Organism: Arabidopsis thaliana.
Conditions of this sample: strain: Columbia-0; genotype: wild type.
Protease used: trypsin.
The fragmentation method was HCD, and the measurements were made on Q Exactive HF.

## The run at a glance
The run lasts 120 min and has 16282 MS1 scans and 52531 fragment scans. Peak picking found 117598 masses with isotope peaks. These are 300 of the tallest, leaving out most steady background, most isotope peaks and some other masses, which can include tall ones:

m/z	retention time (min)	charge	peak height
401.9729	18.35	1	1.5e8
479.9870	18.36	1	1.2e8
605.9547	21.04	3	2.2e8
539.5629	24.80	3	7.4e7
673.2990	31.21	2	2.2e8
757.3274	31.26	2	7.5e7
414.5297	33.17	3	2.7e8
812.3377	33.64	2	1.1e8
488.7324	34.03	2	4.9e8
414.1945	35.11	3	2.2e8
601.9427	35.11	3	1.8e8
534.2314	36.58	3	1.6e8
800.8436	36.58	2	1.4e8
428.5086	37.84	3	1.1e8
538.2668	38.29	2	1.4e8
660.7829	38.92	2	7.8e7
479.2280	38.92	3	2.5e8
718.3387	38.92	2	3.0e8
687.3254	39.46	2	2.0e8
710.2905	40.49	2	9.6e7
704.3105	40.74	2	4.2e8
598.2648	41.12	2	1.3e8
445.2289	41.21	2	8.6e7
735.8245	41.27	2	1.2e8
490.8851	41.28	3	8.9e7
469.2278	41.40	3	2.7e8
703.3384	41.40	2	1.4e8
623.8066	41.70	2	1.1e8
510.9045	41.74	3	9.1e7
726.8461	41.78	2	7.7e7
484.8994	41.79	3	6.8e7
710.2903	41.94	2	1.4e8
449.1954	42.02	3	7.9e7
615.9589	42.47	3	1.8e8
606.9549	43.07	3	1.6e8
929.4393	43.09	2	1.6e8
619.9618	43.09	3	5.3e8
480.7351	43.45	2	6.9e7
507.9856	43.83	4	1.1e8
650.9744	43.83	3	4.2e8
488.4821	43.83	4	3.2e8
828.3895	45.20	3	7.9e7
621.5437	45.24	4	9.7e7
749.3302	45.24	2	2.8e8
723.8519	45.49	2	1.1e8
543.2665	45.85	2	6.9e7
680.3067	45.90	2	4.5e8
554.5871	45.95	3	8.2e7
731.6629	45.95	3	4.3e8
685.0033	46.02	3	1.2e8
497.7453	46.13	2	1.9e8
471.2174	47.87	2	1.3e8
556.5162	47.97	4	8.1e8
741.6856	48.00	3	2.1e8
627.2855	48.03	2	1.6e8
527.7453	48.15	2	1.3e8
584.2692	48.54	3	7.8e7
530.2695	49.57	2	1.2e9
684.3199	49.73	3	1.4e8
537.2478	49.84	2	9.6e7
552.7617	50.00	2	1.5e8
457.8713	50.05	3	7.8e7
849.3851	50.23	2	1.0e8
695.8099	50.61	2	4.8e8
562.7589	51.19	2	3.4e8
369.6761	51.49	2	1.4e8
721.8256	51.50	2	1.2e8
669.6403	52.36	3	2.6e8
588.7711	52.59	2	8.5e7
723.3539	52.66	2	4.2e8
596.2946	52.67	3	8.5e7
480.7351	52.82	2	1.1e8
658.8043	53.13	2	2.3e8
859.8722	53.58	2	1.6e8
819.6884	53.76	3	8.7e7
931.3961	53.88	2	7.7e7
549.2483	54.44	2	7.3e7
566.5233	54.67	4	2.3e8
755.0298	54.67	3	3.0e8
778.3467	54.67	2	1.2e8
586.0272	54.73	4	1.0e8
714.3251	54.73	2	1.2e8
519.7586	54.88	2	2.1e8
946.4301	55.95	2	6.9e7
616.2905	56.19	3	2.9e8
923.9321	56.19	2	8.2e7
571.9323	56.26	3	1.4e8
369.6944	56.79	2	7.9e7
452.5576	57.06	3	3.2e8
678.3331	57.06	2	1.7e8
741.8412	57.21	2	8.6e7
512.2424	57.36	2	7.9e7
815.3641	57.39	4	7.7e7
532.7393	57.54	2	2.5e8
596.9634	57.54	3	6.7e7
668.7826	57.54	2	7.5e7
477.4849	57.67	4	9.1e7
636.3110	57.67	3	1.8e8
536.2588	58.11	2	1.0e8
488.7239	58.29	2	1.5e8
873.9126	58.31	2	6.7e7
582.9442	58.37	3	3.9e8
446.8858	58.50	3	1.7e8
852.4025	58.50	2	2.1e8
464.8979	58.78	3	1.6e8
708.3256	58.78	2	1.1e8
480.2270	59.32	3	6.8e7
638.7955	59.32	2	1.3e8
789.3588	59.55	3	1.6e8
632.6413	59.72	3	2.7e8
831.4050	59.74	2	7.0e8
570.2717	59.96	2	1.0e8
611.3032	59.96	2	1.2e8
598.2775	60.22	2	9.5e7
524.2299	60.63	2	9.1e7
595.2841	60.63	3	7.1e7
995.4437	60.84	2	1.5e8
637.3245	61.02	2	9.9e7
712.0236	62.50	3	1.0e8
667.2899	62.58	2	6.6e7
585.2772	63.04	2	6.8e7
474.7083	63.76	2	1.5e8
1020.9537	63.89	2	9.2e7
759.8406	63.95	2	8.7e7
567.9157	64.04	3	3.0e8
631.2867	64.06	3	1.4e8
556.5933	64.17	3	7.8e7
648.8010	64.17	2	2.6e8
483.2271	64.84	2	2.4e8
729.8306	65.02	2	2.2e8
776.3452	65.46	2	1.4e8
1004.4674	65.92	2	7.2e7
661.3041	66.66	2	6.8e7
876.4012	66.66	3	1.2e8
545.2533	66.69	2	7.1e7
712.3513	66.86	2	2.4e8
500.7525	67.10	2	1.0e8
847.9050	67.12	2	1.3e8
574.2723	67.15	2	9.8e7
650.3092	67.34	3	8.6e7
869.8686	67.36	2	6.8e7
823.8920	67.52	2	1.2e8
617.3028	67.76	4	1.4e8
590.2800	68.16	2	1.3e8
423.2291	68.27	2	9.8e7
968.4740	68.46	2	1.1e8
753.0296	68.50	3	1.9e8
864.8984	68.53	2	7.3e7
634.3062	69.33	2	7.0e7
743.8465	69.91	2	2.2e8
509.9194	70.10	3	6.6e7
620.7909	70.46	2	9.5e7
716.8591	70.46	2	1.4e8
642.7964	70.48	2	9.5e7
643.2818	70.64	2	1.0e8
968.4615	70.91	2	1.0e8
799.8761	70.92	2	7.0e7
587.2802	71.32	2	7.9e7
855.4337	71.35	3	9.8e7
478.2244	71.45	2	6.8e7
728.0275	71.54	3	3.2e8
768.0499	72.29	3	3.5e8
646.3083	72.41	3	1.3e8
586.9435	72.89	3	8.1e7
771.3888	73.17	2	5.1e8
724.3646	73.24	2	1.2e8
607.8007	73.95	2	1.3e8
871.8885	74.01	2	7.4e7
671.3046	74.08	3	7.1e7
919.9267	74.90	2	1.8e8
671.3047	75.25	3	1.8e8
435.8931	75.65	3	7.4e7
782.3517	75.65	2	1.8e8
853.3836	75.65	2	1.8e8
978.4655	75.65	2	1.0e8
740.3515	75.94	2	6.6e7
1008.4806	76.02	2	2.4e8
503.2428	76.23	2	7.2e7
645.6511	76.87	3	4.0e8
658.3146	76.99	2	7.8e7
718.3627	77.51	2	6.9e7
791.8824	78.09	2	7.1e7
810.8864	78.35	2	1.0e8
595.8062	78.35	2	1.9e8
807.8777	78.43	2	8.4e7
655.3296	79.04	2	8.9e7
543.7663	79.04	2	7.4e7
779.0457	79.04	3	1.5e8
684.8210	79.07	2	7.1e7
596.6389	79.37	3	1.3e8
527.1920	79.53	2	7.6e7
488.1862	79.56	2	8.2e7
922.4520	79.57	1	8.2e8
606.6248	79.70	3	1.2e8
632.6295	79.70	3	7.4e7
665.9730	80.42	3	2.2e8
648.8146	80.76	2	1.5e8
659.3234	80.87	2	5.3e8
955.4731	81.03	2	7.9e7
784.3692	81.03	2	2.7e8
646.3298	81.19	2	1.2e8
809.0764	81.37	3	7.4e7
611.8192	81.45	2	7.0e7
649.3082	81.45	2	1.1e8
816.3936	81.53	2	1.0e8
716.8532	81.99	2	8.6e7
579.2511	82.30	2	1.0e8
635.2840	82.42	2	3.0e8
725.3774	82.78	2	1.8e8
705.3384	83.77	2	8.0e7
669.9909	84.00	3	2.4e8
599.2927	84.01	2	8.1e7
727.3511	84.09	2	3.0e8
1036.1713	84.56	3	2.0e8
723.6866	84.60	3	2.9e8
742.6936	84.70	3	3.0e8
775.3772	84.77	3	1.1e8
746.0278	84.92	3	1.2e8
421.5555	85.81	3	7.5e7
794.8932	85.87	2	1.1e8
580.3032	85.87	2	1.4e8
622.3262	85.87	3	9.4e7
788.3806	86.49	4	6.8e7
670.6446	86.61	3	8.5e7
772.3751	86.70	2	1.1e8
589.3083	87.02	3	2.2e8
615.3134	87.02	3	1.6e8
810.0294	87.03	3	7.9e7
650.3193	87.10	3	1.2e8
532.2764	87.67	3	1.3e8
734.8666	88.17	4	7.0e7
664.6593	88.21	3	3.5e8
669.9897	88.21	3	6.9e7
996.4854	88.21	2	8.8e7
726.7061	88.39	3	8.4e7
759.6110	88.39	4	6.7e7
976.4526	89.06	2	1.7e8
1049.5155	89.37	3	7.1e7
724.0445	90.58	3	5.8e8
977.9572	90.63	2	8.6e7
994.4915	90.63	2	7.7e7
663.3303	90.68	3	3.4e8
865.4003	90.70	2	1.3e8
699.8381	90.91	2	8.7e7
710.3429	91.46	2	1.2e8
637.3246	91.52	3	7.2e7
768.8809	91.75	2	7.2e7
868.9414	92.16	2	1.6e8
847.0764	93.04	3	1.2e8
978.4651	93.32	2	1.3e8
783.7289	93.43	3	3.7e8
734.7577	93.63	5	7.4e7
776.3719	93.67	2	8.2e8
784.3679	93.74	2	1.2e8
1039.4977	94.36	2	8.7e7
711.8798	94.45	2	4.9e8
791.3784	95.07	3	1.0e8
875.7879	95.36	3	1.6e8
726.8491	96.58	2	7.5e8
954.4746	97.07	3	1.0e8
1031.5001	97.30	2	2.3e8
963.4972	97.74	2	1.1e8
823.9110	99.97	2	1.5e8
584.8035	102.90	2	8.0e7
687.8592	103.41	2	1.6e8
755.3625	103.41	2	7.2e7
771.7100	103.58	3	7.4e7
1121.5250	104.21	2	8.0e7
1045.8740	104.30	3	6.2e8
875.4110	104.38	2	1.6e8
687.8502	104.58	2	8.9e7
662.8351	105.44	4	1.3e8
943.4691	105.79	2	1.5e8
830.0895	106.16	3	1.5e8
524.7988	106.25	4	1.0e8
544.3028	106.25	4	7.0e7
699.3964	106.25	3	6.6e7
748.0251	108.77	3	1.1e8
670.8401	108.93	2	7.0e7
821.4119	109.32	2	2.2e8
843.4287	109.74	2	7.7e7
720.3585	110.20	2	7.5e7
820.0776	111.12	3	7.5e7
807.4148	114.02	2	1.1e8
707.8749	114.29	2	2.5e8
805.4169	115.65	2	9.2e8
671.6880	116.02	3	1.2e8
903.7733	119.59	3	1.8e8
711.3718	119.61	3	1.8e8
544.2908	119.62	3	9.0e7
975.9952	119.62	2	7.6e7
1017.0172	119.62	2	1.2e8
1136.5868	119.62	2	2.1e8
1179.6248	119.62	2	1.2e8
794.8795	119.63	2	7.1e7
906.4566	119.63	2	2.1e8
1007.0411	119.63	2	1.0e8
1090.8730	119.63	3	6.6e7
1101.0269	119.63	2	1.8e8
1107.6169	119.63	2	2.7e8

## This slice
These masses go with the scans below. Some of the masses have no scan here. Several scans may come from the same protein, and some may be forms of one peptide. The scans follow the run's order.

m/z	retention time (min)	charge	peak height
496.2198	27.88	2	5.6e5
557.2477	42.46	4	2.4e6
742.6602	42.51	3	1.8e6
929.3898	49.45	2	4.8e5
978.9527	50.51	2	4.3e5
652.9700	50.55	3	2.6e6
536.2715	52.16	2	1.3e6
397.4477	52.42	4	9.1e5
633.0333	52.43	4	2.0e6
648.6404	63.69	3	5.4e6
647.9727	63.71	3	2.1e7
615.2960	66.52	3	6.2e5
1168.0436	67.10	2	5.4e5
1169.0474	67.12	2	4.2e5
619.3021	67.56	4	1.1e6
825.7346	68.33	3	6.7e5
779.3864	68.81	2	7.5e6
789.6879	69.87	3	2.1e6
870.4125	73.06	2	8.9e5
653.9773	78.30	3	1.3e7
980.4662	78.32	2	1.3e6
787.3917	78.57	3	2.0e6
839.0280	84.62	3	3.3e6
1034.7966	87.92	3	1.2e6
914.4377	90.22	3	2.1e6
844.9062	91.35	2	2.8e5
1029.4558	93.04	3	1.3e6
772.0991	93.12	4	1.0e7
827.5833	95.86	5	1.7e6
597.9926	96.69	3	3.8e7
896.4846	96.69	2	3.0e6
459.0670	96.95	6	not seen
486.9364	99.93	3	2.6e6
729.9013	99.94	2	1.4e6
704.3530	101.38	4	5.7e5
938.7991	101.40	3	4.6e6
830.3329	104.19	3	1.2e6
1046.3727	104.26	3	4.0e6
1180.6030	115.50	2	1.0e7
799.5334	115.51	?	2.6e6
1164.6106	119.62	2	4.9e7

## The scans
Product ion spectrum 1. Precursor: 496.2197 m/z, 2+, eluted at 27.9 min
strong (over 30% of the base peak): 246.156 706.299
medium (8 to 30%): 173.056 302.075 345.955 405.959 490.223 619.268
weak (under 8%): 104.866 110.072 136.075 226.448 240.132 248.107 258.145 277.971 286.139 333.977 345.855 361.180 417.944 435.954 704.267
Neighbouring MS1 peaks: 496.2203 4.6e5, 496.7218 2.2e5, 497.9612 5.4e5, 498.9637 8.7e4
First choice: DGLSEEDAR [99%]
Protein: Dephospho-CoA kinase (COAE, Q9ZQH0)
Assigned peaks: 173.056: b2 | 246.156: y2 | 258.145: a3 | 286.139: b3 | 361.180: y3 | 490.223: y4 | 619.268: y5 | 706.299: y6

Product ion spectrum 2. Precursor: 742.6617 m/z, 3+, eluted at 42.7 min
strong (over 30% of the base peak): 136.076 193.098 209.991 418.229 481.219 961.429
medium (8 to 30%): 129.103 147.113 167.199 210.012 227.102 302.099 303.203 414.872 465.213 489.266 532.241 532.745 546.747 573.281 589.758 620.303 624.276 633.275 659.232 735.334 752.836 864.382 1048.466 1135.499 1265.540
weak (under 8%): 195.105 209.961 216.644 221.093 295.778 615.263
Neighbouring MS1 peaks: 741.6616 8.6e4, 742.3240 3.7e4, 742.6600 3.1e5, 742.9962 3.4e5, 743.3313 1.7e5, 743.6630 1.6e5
First choice: GYSHKPEEYSSPEDMAN[Deamidated]GVK [99%]
Protein: Ureidoglycolate hydrolase (UAH, Q8VXY9)
Assigned peaks: 129.103: y1-H2O | 136.076: immonium Y | 147.113: y1 | 193.098: a2 | 221.093: b2 | 227.102: internal PE | 303.203: y3 | 418.229: y4 | 481.219: y9++ | 489.266: y5 | 573.281: b5 | 589.758: b10++ | 620.303: y6 | 624.276: b11-H2O++ | 633.275: b11++ | 659.232: internal PEDMAN[Deamidated] | 735.334: y7 | 864.382: y8 | 961.429: y9 | 1048.466: y10 | 1135.499: y11 | 1265.540: b11

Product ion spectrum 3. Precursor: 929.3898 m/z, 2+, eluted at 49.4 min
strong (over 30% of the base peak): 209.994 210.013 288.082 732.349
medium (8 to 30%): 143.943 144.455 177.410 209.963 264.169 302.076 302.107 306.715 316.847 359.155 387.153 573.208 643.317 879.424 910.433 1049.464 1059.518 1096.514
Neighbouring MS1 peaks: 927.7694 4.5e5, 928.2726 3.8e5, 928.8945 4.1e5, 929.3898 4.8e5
First choice: DDGVDATSESFPNSTGEK selected as M+2 [90%]
Protein: hypothetical protein (AT9943_LOCUS14499, A0A7G2ETY7)
Assigned peaks: 288.082: b3 | 359.155: a4 | 387.153: b4 | 573.208: b6 | 732.349: y7 | 879.424: y8

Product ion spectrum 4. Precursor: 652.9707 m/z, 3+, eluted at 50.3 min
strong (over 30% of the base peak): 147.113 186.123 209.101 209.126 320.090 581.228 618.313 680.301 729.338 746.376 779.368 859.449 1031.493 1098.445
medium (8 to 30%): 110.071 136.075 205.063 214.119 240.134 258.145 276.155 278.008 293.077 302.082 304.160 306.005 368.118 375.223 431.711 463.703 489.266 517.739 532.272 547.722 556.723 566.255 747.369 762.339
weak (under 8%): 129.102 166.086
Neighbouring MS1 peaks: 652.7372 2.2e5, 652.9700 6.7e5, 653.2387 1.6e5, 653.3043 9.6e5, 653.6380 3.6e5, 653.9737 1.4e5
First choice: NVDHDVVM[Oxidation]GDLQENVEK [99%]
Protein: hypothetical protein (AT9943_LOCUS14499, A0A7G2ETY7)
Assigned peaks: 110.071: immonium H | 129.102: y1-H2O | 147.113: y1 | 186.123: a2 | 205.063: internal M[Oxidation]G | 214.119: b2 | 258.145: y2-H2O | 276.155: y2 | 320.090: internal M[Oxidation]GD | 368.118: internal DHD | 375.223: y3 | 463.703: b8++ | 489.266: y4 | 581.228: b5 | 618.313: y5 | 680.301: b6 | 729.338: y6-NH3 | 746.376: y6 | 762.339: b7-NH3 | 779.368: b7 | 859.449: y7 | 1031.493: y9 | 1098.445: b10

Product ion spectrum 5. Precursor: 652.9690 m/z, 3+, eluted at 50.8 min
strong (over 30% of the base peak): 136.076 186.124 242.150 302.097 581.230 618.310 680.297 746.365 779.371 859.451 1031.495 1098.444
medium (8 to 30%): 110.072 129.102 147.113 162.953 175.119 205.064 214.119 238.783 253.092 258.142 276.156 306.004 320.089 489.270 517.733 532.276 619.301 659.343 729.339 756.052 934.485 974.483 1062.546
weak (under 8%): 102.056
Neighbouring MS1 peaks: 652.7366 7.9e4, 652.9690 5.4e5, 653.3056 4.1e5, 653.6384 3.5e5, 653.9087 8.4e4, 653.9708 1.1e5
Same precursor as scan 4. Recurring here: that scan's b10, y1, y2, y4, y5, y6, y7 and y9.
First choice: NVDHDVVM[Oxidation]GDLQENVEK [99%]
Protein: hypothetical protein (AT9943_LOCUS14499, A0A7G2ETY7)
Assigned peaks: 102.056: immonium E | 110.072: immonium H | 129.102: y1-H2O | 147.113: y1 | 186.124: a2 | 205.064: internal M[Oxidation]G | 214.119: b2 | 242.150: internal LQ | 253.092: internal DH | 258.142: y2-H2O | 276.156: y2 | 320.089: internal M[Oxidation]GD | 489.270: y4 | 581.230: b5 | 618.310: y5 | 680.297: b6 | 729.339: y6-NH3 | 746.365: y6 | 779.371: b7 | 859.451: y7 | 974.483: y8 | 1031.495: y9 | 1098.444: b10

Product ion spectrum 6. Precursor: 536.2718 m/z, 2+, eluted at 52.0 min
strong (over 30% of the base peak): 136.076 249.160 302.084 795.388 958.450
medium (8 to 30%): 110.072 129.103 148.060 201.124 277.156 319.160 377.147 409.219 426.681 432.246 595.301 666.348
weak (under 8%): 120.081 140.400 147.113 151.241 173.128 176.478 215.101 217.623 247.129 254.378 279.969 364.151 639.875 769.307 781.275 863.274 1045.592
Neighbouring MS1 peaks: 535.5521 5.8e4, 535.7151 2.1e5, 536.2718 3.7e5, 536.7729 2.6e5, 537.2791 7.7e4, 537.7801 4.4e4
First choice: IYEAYIGDK [99%]
Protein: a variant or close relative of Serine aminopeptidase S33 domain-containing protein (Q9LUH4)
Assigned peaks: 129.103: y1-H2O | 136.076: immonium Y | 147.113: y1 | 249.160: a2 | 277.156: b2 | 319.160: y3 | 364.151: internal YEA | 432.246: y4 | 595.301: y5 | 666.348: y6 | 795.388: y7 | 958.450: y8

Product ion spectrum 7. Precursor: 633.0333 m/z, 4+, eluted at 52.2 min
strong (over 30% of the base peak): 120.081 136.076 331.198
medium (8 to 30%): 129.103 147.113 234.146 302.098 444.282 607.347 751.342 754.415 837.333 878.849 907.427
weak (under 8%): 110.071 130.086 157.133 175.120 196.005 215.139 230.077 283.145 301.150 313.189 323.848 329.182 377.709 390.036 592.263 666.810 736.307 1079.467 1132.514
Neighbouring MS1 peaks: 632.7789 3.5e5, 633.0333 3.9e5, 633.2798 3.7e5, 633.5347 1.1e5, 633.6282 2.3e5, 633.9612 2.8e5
First choice: GGDVESGKSEHADSDSDTFYIPSK selected as M+1 [90%]
Protein: Calcium-transporting ATPase 8, plasma membrane-type (ACA8, Q9LF79)
Assigned peaks: 110.071: immonium H | 120.081: immonium F | 129.103: y1-H2O | 130.086: y1-NH3 | 136.076: immonium Y | 147.113: y1 | 230.077: b3 | 234.146: y2 | 313.189: y3-H2O | 331.198: y3 | 377.709: y6++ | 444.282: y4 | 607.347: y5 | 736.307: b15++ | 754.415: y6 | 837.333: b17++ | 878.849: b18-H2O++

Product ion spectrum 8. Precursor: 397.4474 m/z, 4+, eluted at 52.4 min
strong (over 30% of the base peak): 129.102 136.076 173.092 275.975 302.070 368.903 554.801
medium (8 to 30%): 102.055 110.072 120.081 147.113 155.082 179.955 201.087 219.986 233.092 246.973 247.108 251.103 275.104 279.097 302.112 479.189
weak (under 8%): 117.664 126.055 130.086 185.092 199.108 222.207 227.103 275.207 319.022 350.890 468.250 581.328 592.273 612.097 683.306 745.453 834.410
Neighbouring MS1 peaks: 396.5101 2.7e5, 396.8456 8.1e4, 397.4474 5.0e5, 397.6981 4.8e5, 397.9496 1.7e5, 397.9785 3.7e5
First choice: AEYDPEHDLLEKK [99%]
Protein: Serine aminopeptidase S33 domain-containing protein (Q9LUH4)
Assigned peaks: 102.055: immonium E | 110.072: immonium H | 129.102: y1-H2O | 130.086: y1-NH3 | 136.076: immonium Y | 147.113: y1 | 173.092: a2 | 201.087: b2 | 275.207: y2 | 479.189: b8++ | 554.801: y9++ | 592.273: b10++ | 745.453: y6

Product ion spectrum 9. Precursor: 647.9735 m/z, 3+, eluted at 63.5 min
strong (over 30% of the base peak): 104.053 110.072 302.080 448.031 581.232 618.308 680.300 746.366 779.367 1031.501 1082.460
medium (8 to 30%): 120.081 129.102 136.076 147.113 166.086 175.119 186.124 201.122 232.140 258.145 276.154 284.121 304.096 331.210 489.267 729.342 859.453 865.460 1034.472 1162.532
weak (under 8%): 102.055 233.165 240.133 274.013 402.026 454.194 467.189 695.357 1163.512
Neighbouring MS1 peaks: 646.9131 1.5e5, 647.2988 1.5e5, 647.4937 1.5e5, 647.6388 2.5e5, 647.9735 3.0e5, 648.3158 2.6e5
First choice: NVDHDVVMGDLQENVEK selected as M+1 [99%]
Protein: hypothetical protein (AT9943_LOCUS14499, A0A7G2ETY7)
Assigned peaks: 102.055: immonium E | 104.053: immonium M | 110.072: immonium H | 129.102: y1-H2O | 147.113: y1 | 186.124: a2 | 258.145: y2-H2O | 276.154: y2 | 304.096: internal MGD | 467.189: internal VDHD | 489.267: y4 | 581.232: b5 | 618.308: y5 | 680.300: b6 | 729.342: y6-NH3 | 746.366: y6 | 779.367: b7 | 859.453: y7 | 1031.501: y9 | 1082.460: b10 | 1162.532: y10

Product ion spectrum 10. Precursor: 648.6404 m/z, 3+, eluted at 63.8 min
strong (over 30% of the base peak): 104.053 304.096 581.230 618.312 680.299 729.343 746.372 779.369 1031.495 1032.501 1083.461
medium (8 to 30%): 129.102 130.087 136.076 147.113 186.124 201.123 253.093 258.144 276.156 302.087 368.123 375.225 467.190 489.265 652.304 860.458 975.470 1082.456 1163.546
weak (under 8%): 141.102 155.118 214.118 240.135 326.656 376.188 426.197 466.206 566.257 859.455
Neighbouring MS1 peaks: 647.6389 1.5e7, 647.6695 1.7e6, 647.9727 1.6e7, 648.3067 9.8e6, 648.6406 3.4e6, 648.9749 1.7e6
First choice: NVDHDVVMGDLQENVEK selected as M+3 [99%]
Protein: hypothetical protein (AT9943_LOCUS14499, A0A7G2ETY7)
Assigned peaks: 104.053: immonium M | 129.102: y1-H2O | 130.087: y1-NH3 | 147.113: y1 | 186.124: a2 | 214.118: b2 | 253.093: internal DH | 258.144: y2-H2O | 276.156: y2 | 304.096: internal MGD | 368.123: internal DHD | 375.225: y3 | 466.206: b4 | 467.190: internal VDHD | 489.265: y4 | 581.230: b5 | 618.312: y5 | 652.304: a6 | 680.299: b6 | 729.343: y6-NH3 | 746.372: y6 | 779.369: b7 | 859.455: y7 | 860.458: y7 isotope | 1031.495: y9 | 1032.501: y9 isotope | 1082.456: b10 | 1083.461: b10 isotope

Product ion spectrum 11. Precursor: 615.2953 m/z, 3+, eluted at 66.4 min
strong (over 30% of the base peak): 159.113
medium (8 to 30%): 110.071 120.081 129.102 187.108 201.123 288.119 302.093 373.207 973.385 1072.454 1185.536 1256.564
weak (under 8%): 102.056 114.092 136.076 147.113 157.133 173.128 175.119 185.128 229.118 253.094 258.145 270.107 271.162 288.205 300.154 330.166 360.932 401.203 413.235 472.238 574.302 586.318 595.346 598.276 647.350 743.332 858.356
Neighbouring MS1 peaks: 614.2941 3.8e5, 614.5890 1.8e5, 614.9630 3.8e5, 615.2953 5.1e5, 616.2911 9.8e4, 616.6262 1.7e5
First choice: SVATDIALVDDENESHK selected as M+1 [99%]
Protein: hypothetical protein (AT9943_LOCUS14499, A0A7G2ETY7)
Assigned peaks: 102.056: immonium E | 110.071: immonium H | 129.102: y1-H2O | 147.113: y1 | 157.133: internal IA-CO | 159.113: a2 | 185.128: internal IA | 187.108: b2 | 201.123: internal DI-CO | 229.118: internal DI | 258.145: b3 | 270.107: internal ATD-H2O | 288.119: internal ATD | 300.154: internal DIA | 330.166: internal TDI | 401.203: internal ATDI | 743.332: y6 | 858.356: y7 | 973.385: y8 | 1072.454: y9 | 1185.536: y10 | 1256.564: y11

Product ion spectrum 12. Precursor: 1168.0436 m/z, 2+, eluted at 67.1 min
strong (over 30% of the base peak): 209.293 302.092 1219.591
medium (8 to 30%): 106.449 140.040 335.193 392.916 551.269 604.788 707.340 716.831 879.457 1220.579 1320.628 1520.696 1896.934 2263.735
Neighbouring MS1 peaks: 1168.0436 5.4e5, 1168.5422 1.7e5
First choice: EDSLLEQEATPAGDSLQSESTK [90%]
Protein: F1L3.14 (Q9LNR0)
Assigned peaks: 335.193: y3 | 551.269: y5 | 879.457: y8 | 1219.591: y12 | 1320.628: y13 | 1520.696: y15

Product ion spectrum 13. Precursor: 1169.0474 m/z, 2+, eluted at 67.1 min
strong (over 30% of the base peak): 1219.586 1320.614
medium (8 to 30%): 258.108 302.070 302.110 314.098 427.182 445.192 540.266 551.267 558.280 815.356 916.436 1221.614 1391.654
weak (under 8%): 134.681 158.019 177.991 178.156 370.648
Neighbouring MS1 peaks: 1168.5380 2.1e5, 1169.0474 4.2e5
First choice: EDSLLEQEATPAGDSLQSESTK selected as M+2 [90%]
Protein: F1L3.14 (Q9LNR0)
Assigned peaks: 258.108: internal EQ | 314.098: b3-H2O | 427.182: b4-H2O | 445.192: b4 | 540.266: b5-H2O | 551.267: y5 | 558.280: b5 | 1219.586: y12 | 1320.614: y13 | 1391.654: y14

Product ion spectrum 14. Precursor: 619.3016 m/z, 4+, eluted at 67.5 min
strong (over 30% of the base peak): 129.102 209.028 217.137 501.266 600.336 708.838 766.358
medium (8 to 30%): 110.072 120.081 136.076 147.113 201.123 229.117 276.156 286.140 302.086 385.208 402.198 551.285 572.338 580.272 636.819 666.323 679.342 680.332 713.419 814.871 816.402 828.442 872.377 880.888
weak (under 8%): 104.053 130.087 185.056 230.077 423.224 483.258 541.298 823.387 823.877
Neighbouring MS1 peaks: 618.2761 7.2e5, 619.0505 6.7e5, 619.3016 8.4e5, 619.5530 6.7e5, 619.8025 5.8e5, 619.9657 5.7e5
First choice: SKADVVIDNN[Deamidated]GSLDDLHQQFEK selected as M+1 [90%]
Protein: Dephospho-CoA kinase (COAE, Q9ZQH0)
Assigned peaks: 110.072: immonium H | 120.081: immonium F | 129.102: y1-H2O | 130.087: y1-NH3 | 147.113: y1 | 201.123: internal SL | 229.117: internal ID | 230.077: internal DN | 276.156: y2 | 286.140: internal ADV | 385.208: internal ADVV | 402.198: b4 | 423.224: y3 | 483.258: b5-H2O | 501.266: b5 | 551.285: y4 | 572.338: a6 | 580.272: y9++ | 600.336: b6 | 636.819: y10++ | 679.342: y5 | 680.332: y11++ | 708.838: y12++ | 713.419: b7 | 766.358: y13++ | 814.871: y14-NH3++ | 816.402: y6 | 823.387: y14++ | 828.442: b8 | 872.377: y15-NH3++ | 880.888: y15++

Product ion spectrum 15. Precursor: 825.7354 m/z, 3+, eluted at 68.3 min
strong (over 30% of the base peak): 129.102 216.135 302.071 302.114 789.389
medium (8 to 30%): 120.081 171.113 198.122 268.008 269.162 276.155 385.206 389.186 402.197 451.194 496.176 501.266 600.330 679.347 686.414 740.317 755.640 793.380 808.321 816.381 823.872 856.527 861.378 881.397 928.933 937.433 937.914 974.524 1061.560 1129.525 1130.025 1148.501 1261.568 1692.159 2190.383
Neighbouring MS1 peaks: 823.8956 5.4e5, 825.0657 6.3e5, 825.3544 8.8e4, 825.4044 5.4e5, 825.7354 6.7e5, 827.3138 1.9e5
First choice: SKADVVIDNN[Deamidated]GSLDDLHQQFEK selected as M+2 [70%]; or SKADVVIDN[Deamidated]NGSLDDLHQQFEK selected as M+2 [15%]
Protein: Dephospho-CoA kinase (COAE, Q9ZQH0)
Assigned peaks, taking the likeliest candidate: 120.081: immonium F | 129.102: y1-H2O | 198.122: b2-H2O | 216.135: b2 | 269.162: b3-H2O | 276.155: y2 | 385.206: internal ADVV | 402.197: b4 | 501.266: b5 | 600.330: b6 | 679.347: y5 | 928.933: y16-NH3++ | 937.433: y16++ | 1129.525: y20++ | 1130.025: y20++ isotope

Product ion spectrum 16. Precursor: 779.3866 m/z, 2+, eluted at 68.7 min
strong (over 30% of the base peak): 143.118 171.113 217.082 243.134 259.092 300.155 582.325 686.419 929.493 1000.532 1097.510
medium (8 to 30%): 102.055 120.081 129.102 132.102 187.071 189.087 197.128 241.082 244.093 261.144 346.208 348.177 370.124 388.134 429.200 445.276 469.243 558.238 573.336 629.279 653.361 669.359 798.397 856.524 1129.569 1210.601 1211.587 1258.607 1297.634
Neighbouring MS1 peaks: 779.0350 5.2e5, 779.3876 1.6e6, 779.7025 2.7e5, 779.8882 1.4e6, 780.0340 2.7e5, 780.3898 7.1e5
First choice: GLEEEAPKENISEL [99%]
Protein: RNA polymerase II C-terminal domain phosphatase-like 2 (CPL2, Q5YDB5)
Assigned peaks: 102.055: immonium E | 132.102: y1 | 143.118: a2 | 171.113: b2 | 189.087: internal SE-CO | 217.082: internal SE | 241.082: internal EE-H2O | 243.134: y2-H2O | 244.093: internal EN | 259.092: internal EE | 261.144: y2 | 300.155: b3 | 348.177: y3 | 370.124: internal EEE-H2O | 388.134: internal EEE | 429.200: b4 | 469.243: internal PKEN | 558.238: b5 | 582.325: internal PKENI | 629.279: b6 | 669.359: internal PKENIS | 929.493: y8 | 1000.532: y9 | 1097.510: b10 | 1129.569: y10 | 1210.601: b11 | 1258.607: y11 | 1297.634: b12

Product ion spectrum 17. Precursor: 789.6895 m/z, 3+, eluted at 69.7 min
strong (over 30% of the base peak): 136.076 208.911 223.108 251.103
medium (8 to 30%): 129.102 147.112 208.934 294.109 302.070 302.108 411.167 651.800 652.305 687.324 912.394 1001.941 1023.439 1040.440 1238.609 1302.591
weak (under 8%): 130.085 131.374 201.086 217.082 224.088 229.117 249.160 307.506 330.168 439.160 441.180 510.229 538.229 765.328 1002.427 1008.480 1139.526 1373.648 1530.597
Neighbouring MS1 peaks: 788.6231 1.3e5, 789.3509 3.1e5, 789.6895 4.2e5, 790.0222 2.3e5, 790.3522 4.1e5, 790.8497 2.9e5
First choice: SYIDEDGNVAPM[Oxidation]TDDKASFFK selected as M+1 [90%]
Protein: Calcium-transporting ATPase 8, plasma membrane-type (ACA8, Q9LF79)
Assigned peaks: 129.102: y1-H2O | 130.085: y1-NH3 | 136.076: immonium Y | 147.112: y1 | 217.082: internal TD | 223.108: a2 | 229.117: internal ID | 251.103: b2 | 651.800: y11++ | 652.305: y11++ isotope | 687.324: y12++ | 1001.941: y18++ | 1238.609: y11-CH4SO | 1302.591: y11 | 1373.648: y12

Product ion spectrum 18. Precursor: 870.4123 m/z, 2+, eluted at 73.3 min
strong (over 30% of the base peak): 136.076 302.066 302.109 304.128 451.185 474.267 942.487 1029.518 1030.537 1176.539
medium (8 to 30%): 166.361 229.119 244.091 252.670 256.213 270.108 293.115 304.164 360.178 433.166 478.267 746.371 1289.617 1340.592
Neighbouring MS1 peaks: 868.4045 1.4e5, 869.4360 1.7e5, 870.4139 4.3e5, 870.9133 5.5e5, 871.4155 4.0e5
First choice: GTYEIM[Oxidation]SPEEIGLER [90%]
Protein: 2-isopropylmalate synthase 2, chloroplastic (IPMS2, Q9C550)
Assigned peaks: 136.076: immonium Y | 293.115: internal YE | 304.128: b3-H2O | 304.164: y2 | 433.166: b4-H2O | 451.185: b4 | 474.267: y4 | 942.487: y8 | 1029.518: y9 | 1176.539: y10 | 1289.617: y11

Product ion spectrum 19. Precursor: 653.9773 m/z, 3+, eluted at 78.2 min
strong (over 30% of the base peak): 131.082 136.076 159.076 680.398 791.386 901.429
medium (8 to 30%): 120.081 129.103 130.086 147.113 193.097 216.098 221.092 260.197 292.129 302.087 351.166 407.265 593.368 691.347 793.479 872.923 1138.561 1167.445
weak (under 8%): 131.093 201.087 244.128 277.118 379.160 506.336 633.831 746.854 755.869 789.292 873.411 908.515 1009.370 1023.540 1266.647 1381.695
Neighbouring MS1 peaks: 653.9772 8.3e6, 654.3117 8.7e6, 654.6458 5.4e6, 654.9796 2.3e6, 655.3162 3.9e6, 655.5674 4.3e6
First choice: SAGYAEDKDDDLSSVFLK [99%]
Protein: Ureidoglycolate hydrolase (UAH, Q8VXY9)
Assigned peaks: 120.081: immonium F | 129.103: y1-H2O | 130.086: y1-NH3 | 131.082: a2 | 136.076: immonium Y | 147.113: y1 | 159.076: b2 | 193.097: internal GY-CO | 201.087: internal AE | 216.098: b3 | 221.092: internal GY | 244.128: internal DK | 260.197: y2 | 292.129: internal AGY | 351.166: a4 | 379.160: b4 | 407.265: y3 | 506.336: y4 | 593.368: y5 | 633.831: y11++ | 680.398: y6 | 691.347: y12++ | 746.854: y13-H2O++ | 755.869: y13++ | 791.386: y14++ | 793.479: y7 | 872.923: y15++ | 901.429: y16++ | 908.515: y8 | 1023.540: y9 | 1138.561: y10 | 1167.445: b11 | 1266.647: y11 | 1381.695: y12

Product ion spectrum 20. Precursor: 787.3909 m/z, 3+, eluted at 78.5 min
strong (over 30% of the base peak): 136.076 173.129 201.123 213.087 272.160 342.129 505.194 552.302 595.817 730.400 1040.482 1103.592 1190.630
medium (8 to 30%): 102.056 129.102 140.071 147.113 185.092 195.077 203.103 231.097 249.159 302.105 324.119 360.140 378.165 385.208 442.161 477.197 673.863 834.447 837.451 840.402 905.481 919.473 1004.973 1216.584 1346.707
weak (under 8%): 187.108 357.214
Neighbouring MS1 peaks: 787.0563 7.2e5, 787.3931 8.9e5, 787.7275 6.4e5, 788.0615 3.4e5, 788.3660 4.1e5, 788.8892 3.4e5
First choice: ETEYYDVLGVSPTATESEIKK selected as M+1 [99%]
Protein: Chaperone protein dnaJ 10 (ATJ10, Q8GYX8)
Assigned peaks: 102.056: a1 | 129.102: y1-H2O | 136.076: immonium Y | 147.113: y1 | 185.092: internal SP | 187.108: internal VS | 203.103: a2 | 213.087: b2-H2O | 231.097: b2 | 342.129: b3-H2O | 357.214: internal LGVS | 360.140: b3 | 378.165: internal YDV | 385.208: internal DVLG | 442.161: internal YYD | 505.194: b4-H2O | 552.302: y10++ | 595.817: y11++ | 673.863: y13++ | 730.400: y14++ | 834.447: y7 | 837.451: y16++ | 1103.592: y10 | 1190.630: y11 | 1346.707: y13

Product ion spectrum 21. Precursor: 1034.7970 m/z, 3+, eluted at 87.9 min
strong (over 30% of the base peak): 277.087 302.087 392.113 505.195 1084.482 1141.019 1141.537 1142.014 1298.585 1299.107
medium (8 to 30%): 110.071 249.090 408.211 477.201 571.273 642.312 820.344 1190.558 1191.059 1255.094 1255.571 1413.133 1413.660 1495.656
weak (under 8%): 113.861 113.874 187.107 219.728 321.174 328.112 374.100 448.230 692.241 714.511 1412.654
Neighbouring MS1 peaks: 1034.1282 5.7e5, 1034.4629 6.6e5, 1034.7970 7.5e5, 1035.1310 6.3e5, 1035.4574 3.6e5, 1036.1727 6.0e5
First choice: M[Oxidation]EDLSEVITSAEFHPTHC[Carbamidomethyl]NMLAYSSSK selected as M+2 [90%]
Protein: Serine/threonine protein phosphatase 2A 55 kDa regulatory subunit B alpha isoform (PP2AB1, Q38821)
Assigned peaks: 110.071: immonium H | 249.090: a2 | 277.087: b2 | 321.174: y3 | 328.112: b3-CH4SO | 374.100: b3-H2O | 392.113: b3 | 408.211: y4 | 477.201: a4 | 505.195: b4 | 571.273: y5 | 642.312: y6 | 820.344: b7 | 1084.482: y19++ | 1141.019: y20++ | 1190.558: y21++ | 1191.059: y21++ isotope | 1255.094: y22++ | 1298.585: y23++ | 1412.654: y25++ | 1495.656: y13

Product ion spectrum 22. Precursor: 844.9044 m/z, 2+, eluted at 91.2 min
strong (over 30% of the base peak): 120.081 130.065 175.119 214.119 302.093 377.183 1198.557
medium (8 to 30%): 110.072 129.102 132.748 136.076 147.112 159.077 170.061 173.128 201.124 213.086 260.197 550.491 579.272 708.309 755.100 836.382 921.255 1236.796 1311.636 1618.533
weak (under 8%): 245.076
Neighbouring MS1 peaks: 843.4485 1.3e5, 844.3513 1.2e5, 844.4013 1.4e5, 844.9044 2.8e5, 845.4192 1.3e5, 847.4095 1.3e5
First choice: no reliable match

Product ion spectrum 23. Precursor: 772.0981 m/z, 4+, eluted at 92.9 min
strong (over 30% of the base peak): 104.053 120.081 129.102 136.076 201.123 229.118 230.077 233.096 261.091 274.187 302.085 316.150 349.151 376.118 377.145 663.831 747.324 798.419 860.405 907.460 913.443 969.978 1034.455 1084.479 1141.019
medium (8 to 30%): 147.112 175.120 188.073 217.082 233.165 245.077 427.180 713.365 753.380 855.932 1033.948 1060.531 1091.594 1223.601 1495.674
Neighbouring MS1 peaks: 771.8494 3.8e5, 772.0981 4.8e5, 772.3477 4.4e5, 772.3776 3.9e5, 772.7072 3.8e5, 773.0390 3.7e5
First choice: MEDLSEVITSAEFHPTHC[Carbamidomethyl]NMLAYSSSK selected as M+1 [90%]
Protein: Serine/threonine protein phosphatase 2A 55 kDa regulatory subunit B alpha isoform (PP2AB1, Q38821)
Assigned peaks: 104.053: immonium M | 120.081: immonium F | 129.102: y1-H2O | 136.076: immonium Y | 147.112: y1 | 233.096: a2 | 261.091: b2 | 316.150: internal DLS | 376.118: b3 | 1033.948: y18++ | 1034.455: y18++ isotope | 1084.479: y19++ | 1141.019: y20++ | 1495.674: y13

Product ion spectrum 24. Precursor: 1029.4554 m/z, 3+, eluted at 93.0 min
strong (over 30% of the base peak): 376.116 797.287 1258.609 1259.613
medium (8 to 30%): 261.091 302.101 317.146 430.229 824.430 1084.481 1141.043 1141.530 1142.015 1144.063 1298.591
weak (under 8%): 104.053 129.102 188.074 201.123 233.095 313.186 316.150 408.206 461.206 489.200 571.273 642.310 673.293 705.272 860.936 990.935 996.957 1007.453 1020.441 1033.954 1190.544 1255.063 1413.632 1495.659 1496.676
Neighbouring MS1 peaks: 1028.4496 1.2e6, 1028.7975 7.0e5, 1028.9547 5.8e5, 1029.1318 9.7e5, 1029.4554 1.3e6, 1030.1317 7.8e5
First choice: MEDLSEVITSAEFHPTHC[Carbamidomethyl]NMLAYSSSK selected as M+2 [90%]
Protein: Serine/threonine protein phosphatase 2A 55 kDa regulatory subunit B alpha isoform (PP2AB1, Q38821)
Assigned peaks: 104.053: immonium M | 129.102: y1-H2O | 233.095: a2 | 261.091: b2 | 316.150: internal DLS | 376.116: b3 | 408.206: y4 | 461.206: a4 | 489.200: b4 | 571.273: y5 | 642.310: y6 | 705.272: b6 | 1033.954: y18++ | 1084.481: y19++ | 1141.043: y20++ | 1190.544: y21++ | 1255.063: y22++ | 1298.591: y23++ | 1495.659: y13

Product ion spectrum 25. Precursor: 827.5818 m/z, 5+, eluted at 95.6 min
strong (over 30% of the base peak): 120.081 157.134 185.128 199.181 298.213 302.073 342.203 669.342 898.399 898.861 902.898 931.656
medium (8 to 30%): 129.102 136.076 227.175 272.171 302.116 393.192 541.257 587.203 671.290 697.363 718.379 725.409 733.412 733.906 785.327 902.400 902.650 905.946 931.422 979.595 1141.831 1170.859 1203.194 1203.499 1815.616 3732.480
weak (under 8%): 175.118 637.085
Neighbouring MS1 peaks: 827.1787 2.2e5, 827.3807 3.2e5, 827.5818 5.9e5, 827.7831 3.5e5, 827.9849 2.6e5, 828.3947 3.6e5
First choice: AILLDPSC[Carbamidomethyl]SGSGTITDRLDHLLPSHSEDNNMNYDSMR selected as M+2 [60%]
Protein: 25S rRNA (cytosine-C(5))-methyltransferase NSUN5 (NSUN5, Q8GYE8), if the peptide is right
Assigned peaks: 136.076: immonium Y | 157.134: a2 | 175.118: y1 | 185.128: b2 | 298.213: b3 | 342.203: internal LLD | 393.192: y3 | 671.290: y5 | 785.327: y6 | 898.861: y15++

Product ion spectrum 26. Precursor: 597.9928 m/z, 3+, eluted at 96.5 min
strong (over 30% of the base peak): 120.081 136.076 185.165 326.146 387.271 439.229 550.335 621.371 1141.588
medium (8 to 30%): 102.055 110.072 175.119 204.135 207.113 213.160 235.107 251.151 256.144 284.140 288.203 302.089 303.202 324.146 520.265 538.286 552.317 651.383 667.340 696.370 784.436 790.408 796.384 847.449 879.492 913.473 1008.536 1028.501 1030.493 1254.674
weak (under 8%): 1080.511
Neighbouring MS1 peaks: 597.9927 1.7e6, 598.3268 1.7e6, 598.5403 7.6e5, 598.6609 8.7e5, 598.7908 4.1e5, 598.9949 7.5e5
First choice: VISTHLLDEYAYVLR [99%]
Protein: tRNA (guanine-N(7)-)-methyltransferase (At5g24840, Q8GXB7)
Assigned peaks: 102.055: immonium E | 110.072: immonium H | 136.076: immonium Y | 175.119: y1 | 185.165: a2 | 207.113: internal YA-CO | 213.160: b2 | 235.107: internal YA | 251.151: internal HL | 288.203: y2 | 326.146: internal STH | 387.271: y3 | 439.229: internal ISTH | 550.335: y4 | 621.371: y5 | 651.383: b6 | 696.370: y11++ | 784.436: y6 | 790.408: y13++ | 879.492: b8 | 913.473: y7 | 1008.536: b9 | 1028.501: y8 | 1141.588: y9 | 1254.674: y10

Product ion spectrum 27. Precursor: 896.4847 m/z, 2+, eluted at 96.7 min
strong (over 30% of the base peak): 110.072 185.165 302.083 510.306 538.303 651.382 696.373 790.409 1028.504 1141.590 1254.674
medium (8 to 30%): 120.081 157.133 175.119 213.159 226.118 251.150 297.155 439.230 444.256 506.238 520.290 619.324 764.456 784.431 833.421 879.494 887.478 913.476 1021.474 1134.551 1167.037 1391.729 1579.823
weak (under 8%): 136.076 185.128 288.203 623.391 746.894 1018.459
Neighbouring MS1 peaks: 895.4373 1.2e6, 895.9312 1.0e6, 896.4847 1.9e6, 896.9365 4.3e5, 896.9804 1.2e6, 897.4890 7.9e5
Same neutral mass as scan 26, at another charge and at about the same time. Shared peaks include scan 26's y2, y6, y7, y8, y9, y10, y11++ and y13++.
First choice: VISTHLLDEYAYVLR [99%]
Protein: tRNA (guanine-N(7)-)-methyltransferase (At5g24840, Q8GXB7)
Assigned peaks: 110.072: immonium H | 136.076: immonium Y | 175.119: y1 | 185.165: a2 | 213.159: b2 | 251.150: internal HL | 288.203: y2 | 439.230: internal ISTH | 506.238: y8-NH3++ | 510.306: a5 | 520.290: b5-H2O | 538.303: b5 | 619.324: y10-NH3++ | 623.391: a6 | 651.382: b6 | 696.373: y11++ | 746.894: y12++ | 784.431: y6 | 790.409: y13++ | 879.494: b8 | 887.478: parent-H2O++ | 913.476: y7 | 1028.504: y8 | 1141.590: y9 | 1254.674: y10 | 1391.729: y11 | 1579.823: y13

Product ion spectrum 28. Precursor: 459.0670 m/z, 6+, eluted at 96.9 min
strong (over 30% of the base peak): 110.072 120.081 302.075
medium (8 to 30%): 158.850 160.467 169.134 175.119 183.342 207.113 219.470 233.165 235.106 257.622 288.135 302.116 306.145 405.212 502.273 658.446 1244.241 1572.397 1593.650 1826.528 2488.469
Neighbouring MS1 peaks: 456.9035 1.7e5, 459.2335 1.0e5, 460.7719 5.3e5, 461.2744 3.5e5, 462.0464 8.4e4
First choice: ASFVPVLFGHALDDDFIRPHHSDR selected as M+1 [60%]
Protein: Serine aminopeptidase S33 domain-containing protein (Q9LUH4), if the peptide is right
Assigned peaks: 110.072: immonium H | 120.081: immonium F | 175.119: y1 | 207.113: internal SF-CO | 235.106: internal SF | 257.622: y4++ | 288.135: b3-H2O | 306.145: b3 | 405.212: b4 | 502.273: b5

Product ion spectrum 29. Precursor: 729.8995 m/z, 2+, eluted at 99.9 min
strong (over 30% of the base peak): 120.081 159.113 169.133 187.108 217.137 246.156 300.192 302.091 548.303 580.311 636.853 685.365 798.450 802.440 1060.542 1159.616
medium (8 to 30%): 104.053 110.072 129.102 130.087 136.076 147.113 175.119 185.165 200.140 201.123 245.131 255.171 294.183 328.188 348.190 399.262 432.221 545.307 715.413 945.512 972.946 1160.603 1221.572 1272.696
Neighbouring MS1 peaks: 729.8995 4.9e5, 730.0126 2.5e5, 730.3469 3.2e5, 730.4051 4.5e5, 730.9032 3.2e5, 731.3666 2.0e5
First choice: SVIVDFIHSLNSK [99%]
Protein: Protein EXORDIUM-like 2 (EXL2, Q9FE06)
Assigned peaks: 110.072: immonium H | 120.081: immonium F | 129.102: y1-H2O | 130.087: y1-NH3 | 147.113: y1 | 159.113: a2 | 187.108: b2 | 201.123: internal SL | 300.192: b3 | 328.188: internal IVD | 348.190: y3 | 399.262: b4 | 548.303: y5 | 580.311: y10++ | 636.853: y11++ | 685.365: y6 | 798.450: y7 | 945.512: y8 | 1060.542: y9 | 1159.616: y10 | 1272.696: y11
Likely interfering peptide: IMEIDDHIGC[Carbamidomethyl]AMSGLIADAR, 3+, precursor 730.01. Ions: 175.119: y1 | 245.131: b2 | 246.156: y2 | 432.221: y4 | 545.307: y5 | 715.413: y7 | 802.440: y8 | 1221.572: y12

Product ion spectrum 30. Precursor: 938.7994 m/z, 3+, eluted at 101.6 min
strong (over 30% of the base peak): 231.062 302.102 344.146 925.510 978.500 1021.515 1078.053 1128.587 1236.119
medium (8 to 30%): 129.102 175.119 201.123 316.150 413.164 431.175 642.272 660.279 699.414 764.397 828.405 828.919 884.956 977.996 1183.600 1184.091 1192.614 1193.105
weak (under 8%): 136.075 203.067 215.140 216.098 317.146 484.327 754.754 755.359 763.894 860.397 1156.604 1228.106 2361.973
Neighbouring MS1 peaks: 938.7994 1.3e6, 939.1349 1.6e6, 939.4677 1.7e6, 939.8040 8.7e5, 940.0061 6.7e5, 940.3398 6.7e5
First choice: DDLSQTISWLESQEEKPEPGEIKR [99%]
Protein: DNA-repair protein XRCC1 (XRCC1, Q24JK4)
Assigned peaks: 175.119: y1 | 201.123: internal LS | 203.067: a2 | 215.140: internal TI | 216.098: internal SQ | 231.062: b2 | 316.150: a3 | 317.146: internal SQT | 344.146: b3 | 413.164: b4-H2O | 431.175: b4 | 642.272: b6-H2O | 660.279: b6 | 699.414: y6 | 755.359: b7-H2O | 763.894: y13++ | 764.397: y13++ isotope | 828.405: y14++ | 860.397: b8 | 884.956: y15++ | 925.510: y8 | 977.996: y16++ | 978.500: y16++ isotope | 1021.515: y17++ | 1078.053: y18++ | 1128.587: y19++ | 1183.600: y20-H2O++ | 1184.091: y20-NH3++ | 1192.614: y20++ | 1193.105: y20++ isotope | 1236.119: y21++

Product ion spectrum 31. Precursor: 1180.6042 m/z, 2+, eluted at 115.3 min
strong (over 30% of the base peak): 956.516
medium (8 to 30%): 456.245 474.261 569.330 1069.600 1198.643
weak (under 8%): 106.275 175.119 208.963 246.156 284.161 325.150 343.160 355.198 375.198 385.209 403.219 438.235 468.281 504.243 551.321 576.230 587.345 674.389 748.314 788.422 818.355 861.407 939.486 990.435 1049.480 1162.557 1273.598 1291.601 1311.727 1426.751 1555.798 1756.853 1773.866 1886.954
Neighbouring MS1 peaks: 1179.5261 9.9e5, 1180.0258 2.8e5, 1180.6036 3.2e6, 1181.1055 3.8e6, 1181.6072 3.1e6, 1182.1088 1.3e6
First choice: TSITALW[Dioxidation]EDIEIPANSIVEAR [90%]
Protein: Alpha-galactosidase 1 (AGAL1, Q9FT97)
Assigned peaks: 175.119: y1 | 246.156: y2 | 284.161: b3-H2O | 375.198: y3 | 385.209: b4-H2O | 403.219: b4 | 456.245: b5-H2O | 474.261: b5 | 504.243: internal TALW[Dioxidation] | 569.330: b6-H2O | 576.230: internal LW[Dioxidation]ED | 587.345: b6 | 674.389: y6 | 788.422: y7 | 939.486: y9-NH3 | 956.516: y9 | 1049.480: b9 | 1069.600: y10 | 1162.557: b10 | 1198.643: y11 | 1273.598: b11-H2O | 1291.601: b11 | 1311.727: y12 | 1426.751: y13 | 1555.798: y14 | 1756.853: b16-NH3 | 1773.866: b16 | 1886.954: b17

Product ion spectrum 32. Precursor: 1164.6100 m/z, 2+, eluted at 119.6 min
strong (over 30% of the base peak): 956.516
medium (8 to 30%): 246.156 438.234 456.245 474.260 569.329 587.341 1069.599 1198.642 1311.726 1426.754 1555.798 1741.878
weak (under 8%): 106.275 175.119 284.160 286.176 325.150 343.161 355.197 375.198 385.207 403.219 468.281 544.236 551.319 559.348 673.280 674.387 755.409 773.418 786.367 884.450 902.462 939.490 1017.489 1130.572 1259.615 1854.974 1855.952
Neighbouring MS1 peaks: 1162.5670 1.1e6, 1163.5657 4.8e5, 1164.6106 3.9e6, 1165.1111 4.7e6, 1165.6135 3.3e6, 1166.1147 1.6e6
Relative to scan 31, this peptide measures about 31.99 Da lighter. Shared peaks include scan 31's y3, y6, y9, y10, y11, y12, y13 and y14. Moved by the same mass: that scan's b9 to 1017.489, b10 to 1130.572, b11 to 1259.615, b16 to 1741.878.
First choice: TSITALWEDIEIPANSIVEAR [99%]
Protein: Alpha-galactosidase 1 (AGAL1, Q9FT97)
Assigned peaks: 175.119: y1 | 246.156: y2 | 284.160: b3-H2O | 286.176: internal ITA | 375.198: y3 | 385.207: b4-H2O | 403.219: b4 | 456.245: b5-H2O | 474.260: b5 | 559.348: a6 | 569.329: b6-H2O | 587.341: b6 | 674.387: y6 | 755.409: b7-H2O | 773.418: b7 | 884.450: b8-H2O | 902.462: b8 | 939.490: y9-NH3 | 956.516: y9 | 1017.489: b9 | 1069.599: y10 | 1130.572: b10 | 1198.642: y11 | 1259.615: b11 | 1311.726: y12 | 1426.754: y13 | 1555.798: y14 | 1741.878: b16

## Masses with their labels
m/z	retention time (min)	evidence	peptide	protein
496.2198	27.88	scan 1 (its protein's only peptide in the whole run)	DGLSEEDAR	COAE (rests on one peptide)
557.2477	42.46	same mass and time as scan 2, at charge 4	GYSHKPEEYSSPEDMAN[Deamidated]GVK	UAH
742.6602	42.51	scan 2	GYSHKPEEYSSPEDMAN[Deamidated]GVK	UAH
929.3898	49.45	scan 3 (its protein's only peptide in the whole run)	DDGVDATSESFPNSTGEK selected as M+2	hypothetical protein (A0A7G2ETY7) (rests on one peptide)
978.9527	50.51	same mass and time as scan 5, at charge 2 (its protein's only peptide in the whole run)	NVDHDVVM[Oxidation]GDLQENVEK	hypothetical protein (A0A7G2ETY7) (rests on one peptide)
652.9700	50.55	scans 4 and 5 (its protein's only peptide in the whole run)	NVDHDVVM[Oxidation]GDLQENVEK	hypothetical protein (A0A7G2ETY7) (rests on one peptide)
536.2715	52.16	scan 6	IYEAYIGDK	a variant or close relative of Serine aminopeptidase S33 domain-containing protein (Q9LUH4)
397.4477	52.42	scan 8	AEYDPEHDLLEKK	Serine aminopeptidase S33 domain-containing protein (Q9LUH4)
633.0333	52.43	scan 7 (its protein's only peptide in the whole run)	GGDVESGKSEHADSDSDTFYIPSK selected as M+1	ACA8 (rests on one peptide)
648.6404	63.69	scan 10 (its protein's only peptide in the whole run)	NVDHDVVMGDLQENVEK selected as M+3	hypothetical protein (A0A7G2ETY7) (rests on one peptide)
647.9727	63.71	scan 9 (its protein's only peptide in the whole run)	NVDHDVVMGDLQENVEK selected as M+1	hypothetical protein (A0A7G2ETY7) (rests on one peptide)
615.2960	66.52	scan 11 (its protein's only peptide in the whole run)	SVATDIALVDDENESHK selected as M+1	hypothetical protein (A0A7G2ETY7) (rests on one peptide)
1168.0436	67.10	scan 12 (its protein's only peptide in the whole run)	EDSLLEQEATPAGDSLQSESTK	F1L3.14 (Q9LNR0) (rests on one peptide)
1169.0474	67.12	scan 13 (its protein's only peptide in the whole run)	EDSLLEQEATPAGDSLQSESTK selected as M+2	F1L3.14 (Q9LNR0) (rests on one peptide)
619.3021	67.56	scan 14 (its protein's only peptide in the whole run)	SKADVVIDNN[Deamidated]GSLDDLHQQFEK selected as M+1	COAE (rests on one peptide)
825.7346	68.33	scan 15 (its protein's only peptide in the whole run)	SKADVVIDNN[Deamidated]GSLDDLHQQFEK selected as M+2 (uncertain)	COAE (rests on one peptide)
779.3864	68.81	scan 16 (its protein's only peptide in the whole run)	GLEEEAPKENISEL	CPL2 (rests on one peptide)
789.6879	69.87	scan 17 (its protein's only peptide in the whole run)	SYIDEDGNVAPM[Oxidation]TDDKASFFK selected as M+1	ACA8 (rests on one peptide)
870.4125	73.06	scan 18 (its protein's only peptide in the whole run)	GTYEIM[Oxidation]SPEEIGLER	IPMS2 (rests on one peptide)
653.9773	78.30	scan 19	SAGYAEDKDDDLSSVFLK	UAH
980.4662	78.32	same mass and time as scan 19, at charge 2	SAGYAEDKDDDLSSVFLK	UAH
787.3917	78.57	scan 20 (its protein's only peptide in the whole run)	ETEYYDVLGVSPTATESEIKK selected as M+1	ATJ10 (rests on one peptide)
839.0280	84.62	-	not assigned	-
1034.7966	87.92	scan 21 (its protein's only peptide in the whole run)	M[Oxidation]EDLSEVITSAEFHPTHC[Carbamidomethyl]NMLAYSSSK selected as M+2	PP2AB1 (rests on one peptide)
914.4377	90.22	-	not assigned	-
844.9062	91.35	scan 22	not assigned	-
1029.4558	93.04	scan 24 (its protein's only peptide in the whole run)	MEDLSEVITSAEFHPTHC[Carbamidomethyl]NMLAYSSSK selected as M+2	PP2AB1 (rests on one peptide)
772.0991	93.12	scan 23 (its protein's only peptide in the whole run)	MEDLSEVITSAEFHPTHC[Carbamidomethyl]NMLAYSSSK selected as M+1	PP2AB1 (rests on one peptide)
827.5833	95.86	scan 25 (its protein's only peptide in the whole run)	AILLDPSC[Carbamidomethyl]SGSGTITDRLDHLLPSHSEDNNMNYDSMR selected as M+2 (uncertain)	NSUN5, if the peptide is right (rests on one peptide)
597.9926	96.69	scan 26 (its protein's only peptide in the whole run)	VISTHLLDEYAYVLR	At5g24840 (rests on one peptide)
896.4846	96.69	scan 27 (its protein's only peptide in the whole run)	VISTHLLDEYAYVLR	At5g24840 (rests on one peptide)
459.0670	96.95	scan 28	ASFVPVLFGHALDDDFIRPHHSDR selected as M+1 (uncertain)	Serine aminopeptidase S33 domain-containing protein (Q9LUH4), if the peptide is right
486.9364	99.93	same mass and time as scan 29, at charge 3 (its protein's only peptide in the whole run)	SVIVDFIHSLNSK	EXL2 (rests on one peptide)
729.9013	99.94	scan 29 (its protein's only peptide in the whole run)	SVIVDFIHSLNSK	EXL2 (rests on one peptide)
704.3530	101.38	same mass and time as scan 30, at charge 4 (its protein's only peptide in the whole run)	DDLSQTISWLESQEEKPEPGEIKR	XRCC1 (rests on one peptide)
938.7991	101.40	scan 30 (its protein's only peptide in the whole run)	DDLSQTISWLESQEEKPEPGEIKR	XRCC1 (rests on one peptide)
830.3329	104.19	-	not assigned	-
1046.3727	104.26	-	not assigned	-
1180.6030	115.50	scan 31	TSITALW[Dioxidation]EDIEIPANSIVEAR	AGAL1
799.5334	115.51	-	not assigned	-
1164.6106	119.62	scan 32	TSITALWEDIEIPANSIVEAR	AGAL1

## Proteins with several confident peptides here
- Scans 1, 14 and 15: 2 peptides of Dephospho-CoA kinase (COAE, Q9ZQH0). These scans cover residues 147-155 and 169-190 of its 232 residues.
- Scans 2 and 19: 2 peptides of Ureidoglycolate hydrolase (UAH, Q8VXY9). These scans cover residues 226-243 and 445-464 of its 476 residues.
- Scans 3, 4, 5, 9, 10 and 11: 3 peptides of hypothetical protein (AT9943_LOCUS14499, A0A7G2ETY7). These scans cover residues 198-214, 238-255 and 302-318 of its 339 residues.
- Scans 6 and 8: 2 peptides of Serine aminopeptidase S33 domain-containing protein (Q9LUH4) or of its close relatives. Scan 28 may belong here too.
- Scans 7 and 17: 2 peptides of Calcium-transporting ATPase 8, plasma membrane-type (ACA8, Q9LF79). These scans cover residues 14-37 and 610-630 of its 1074 residues.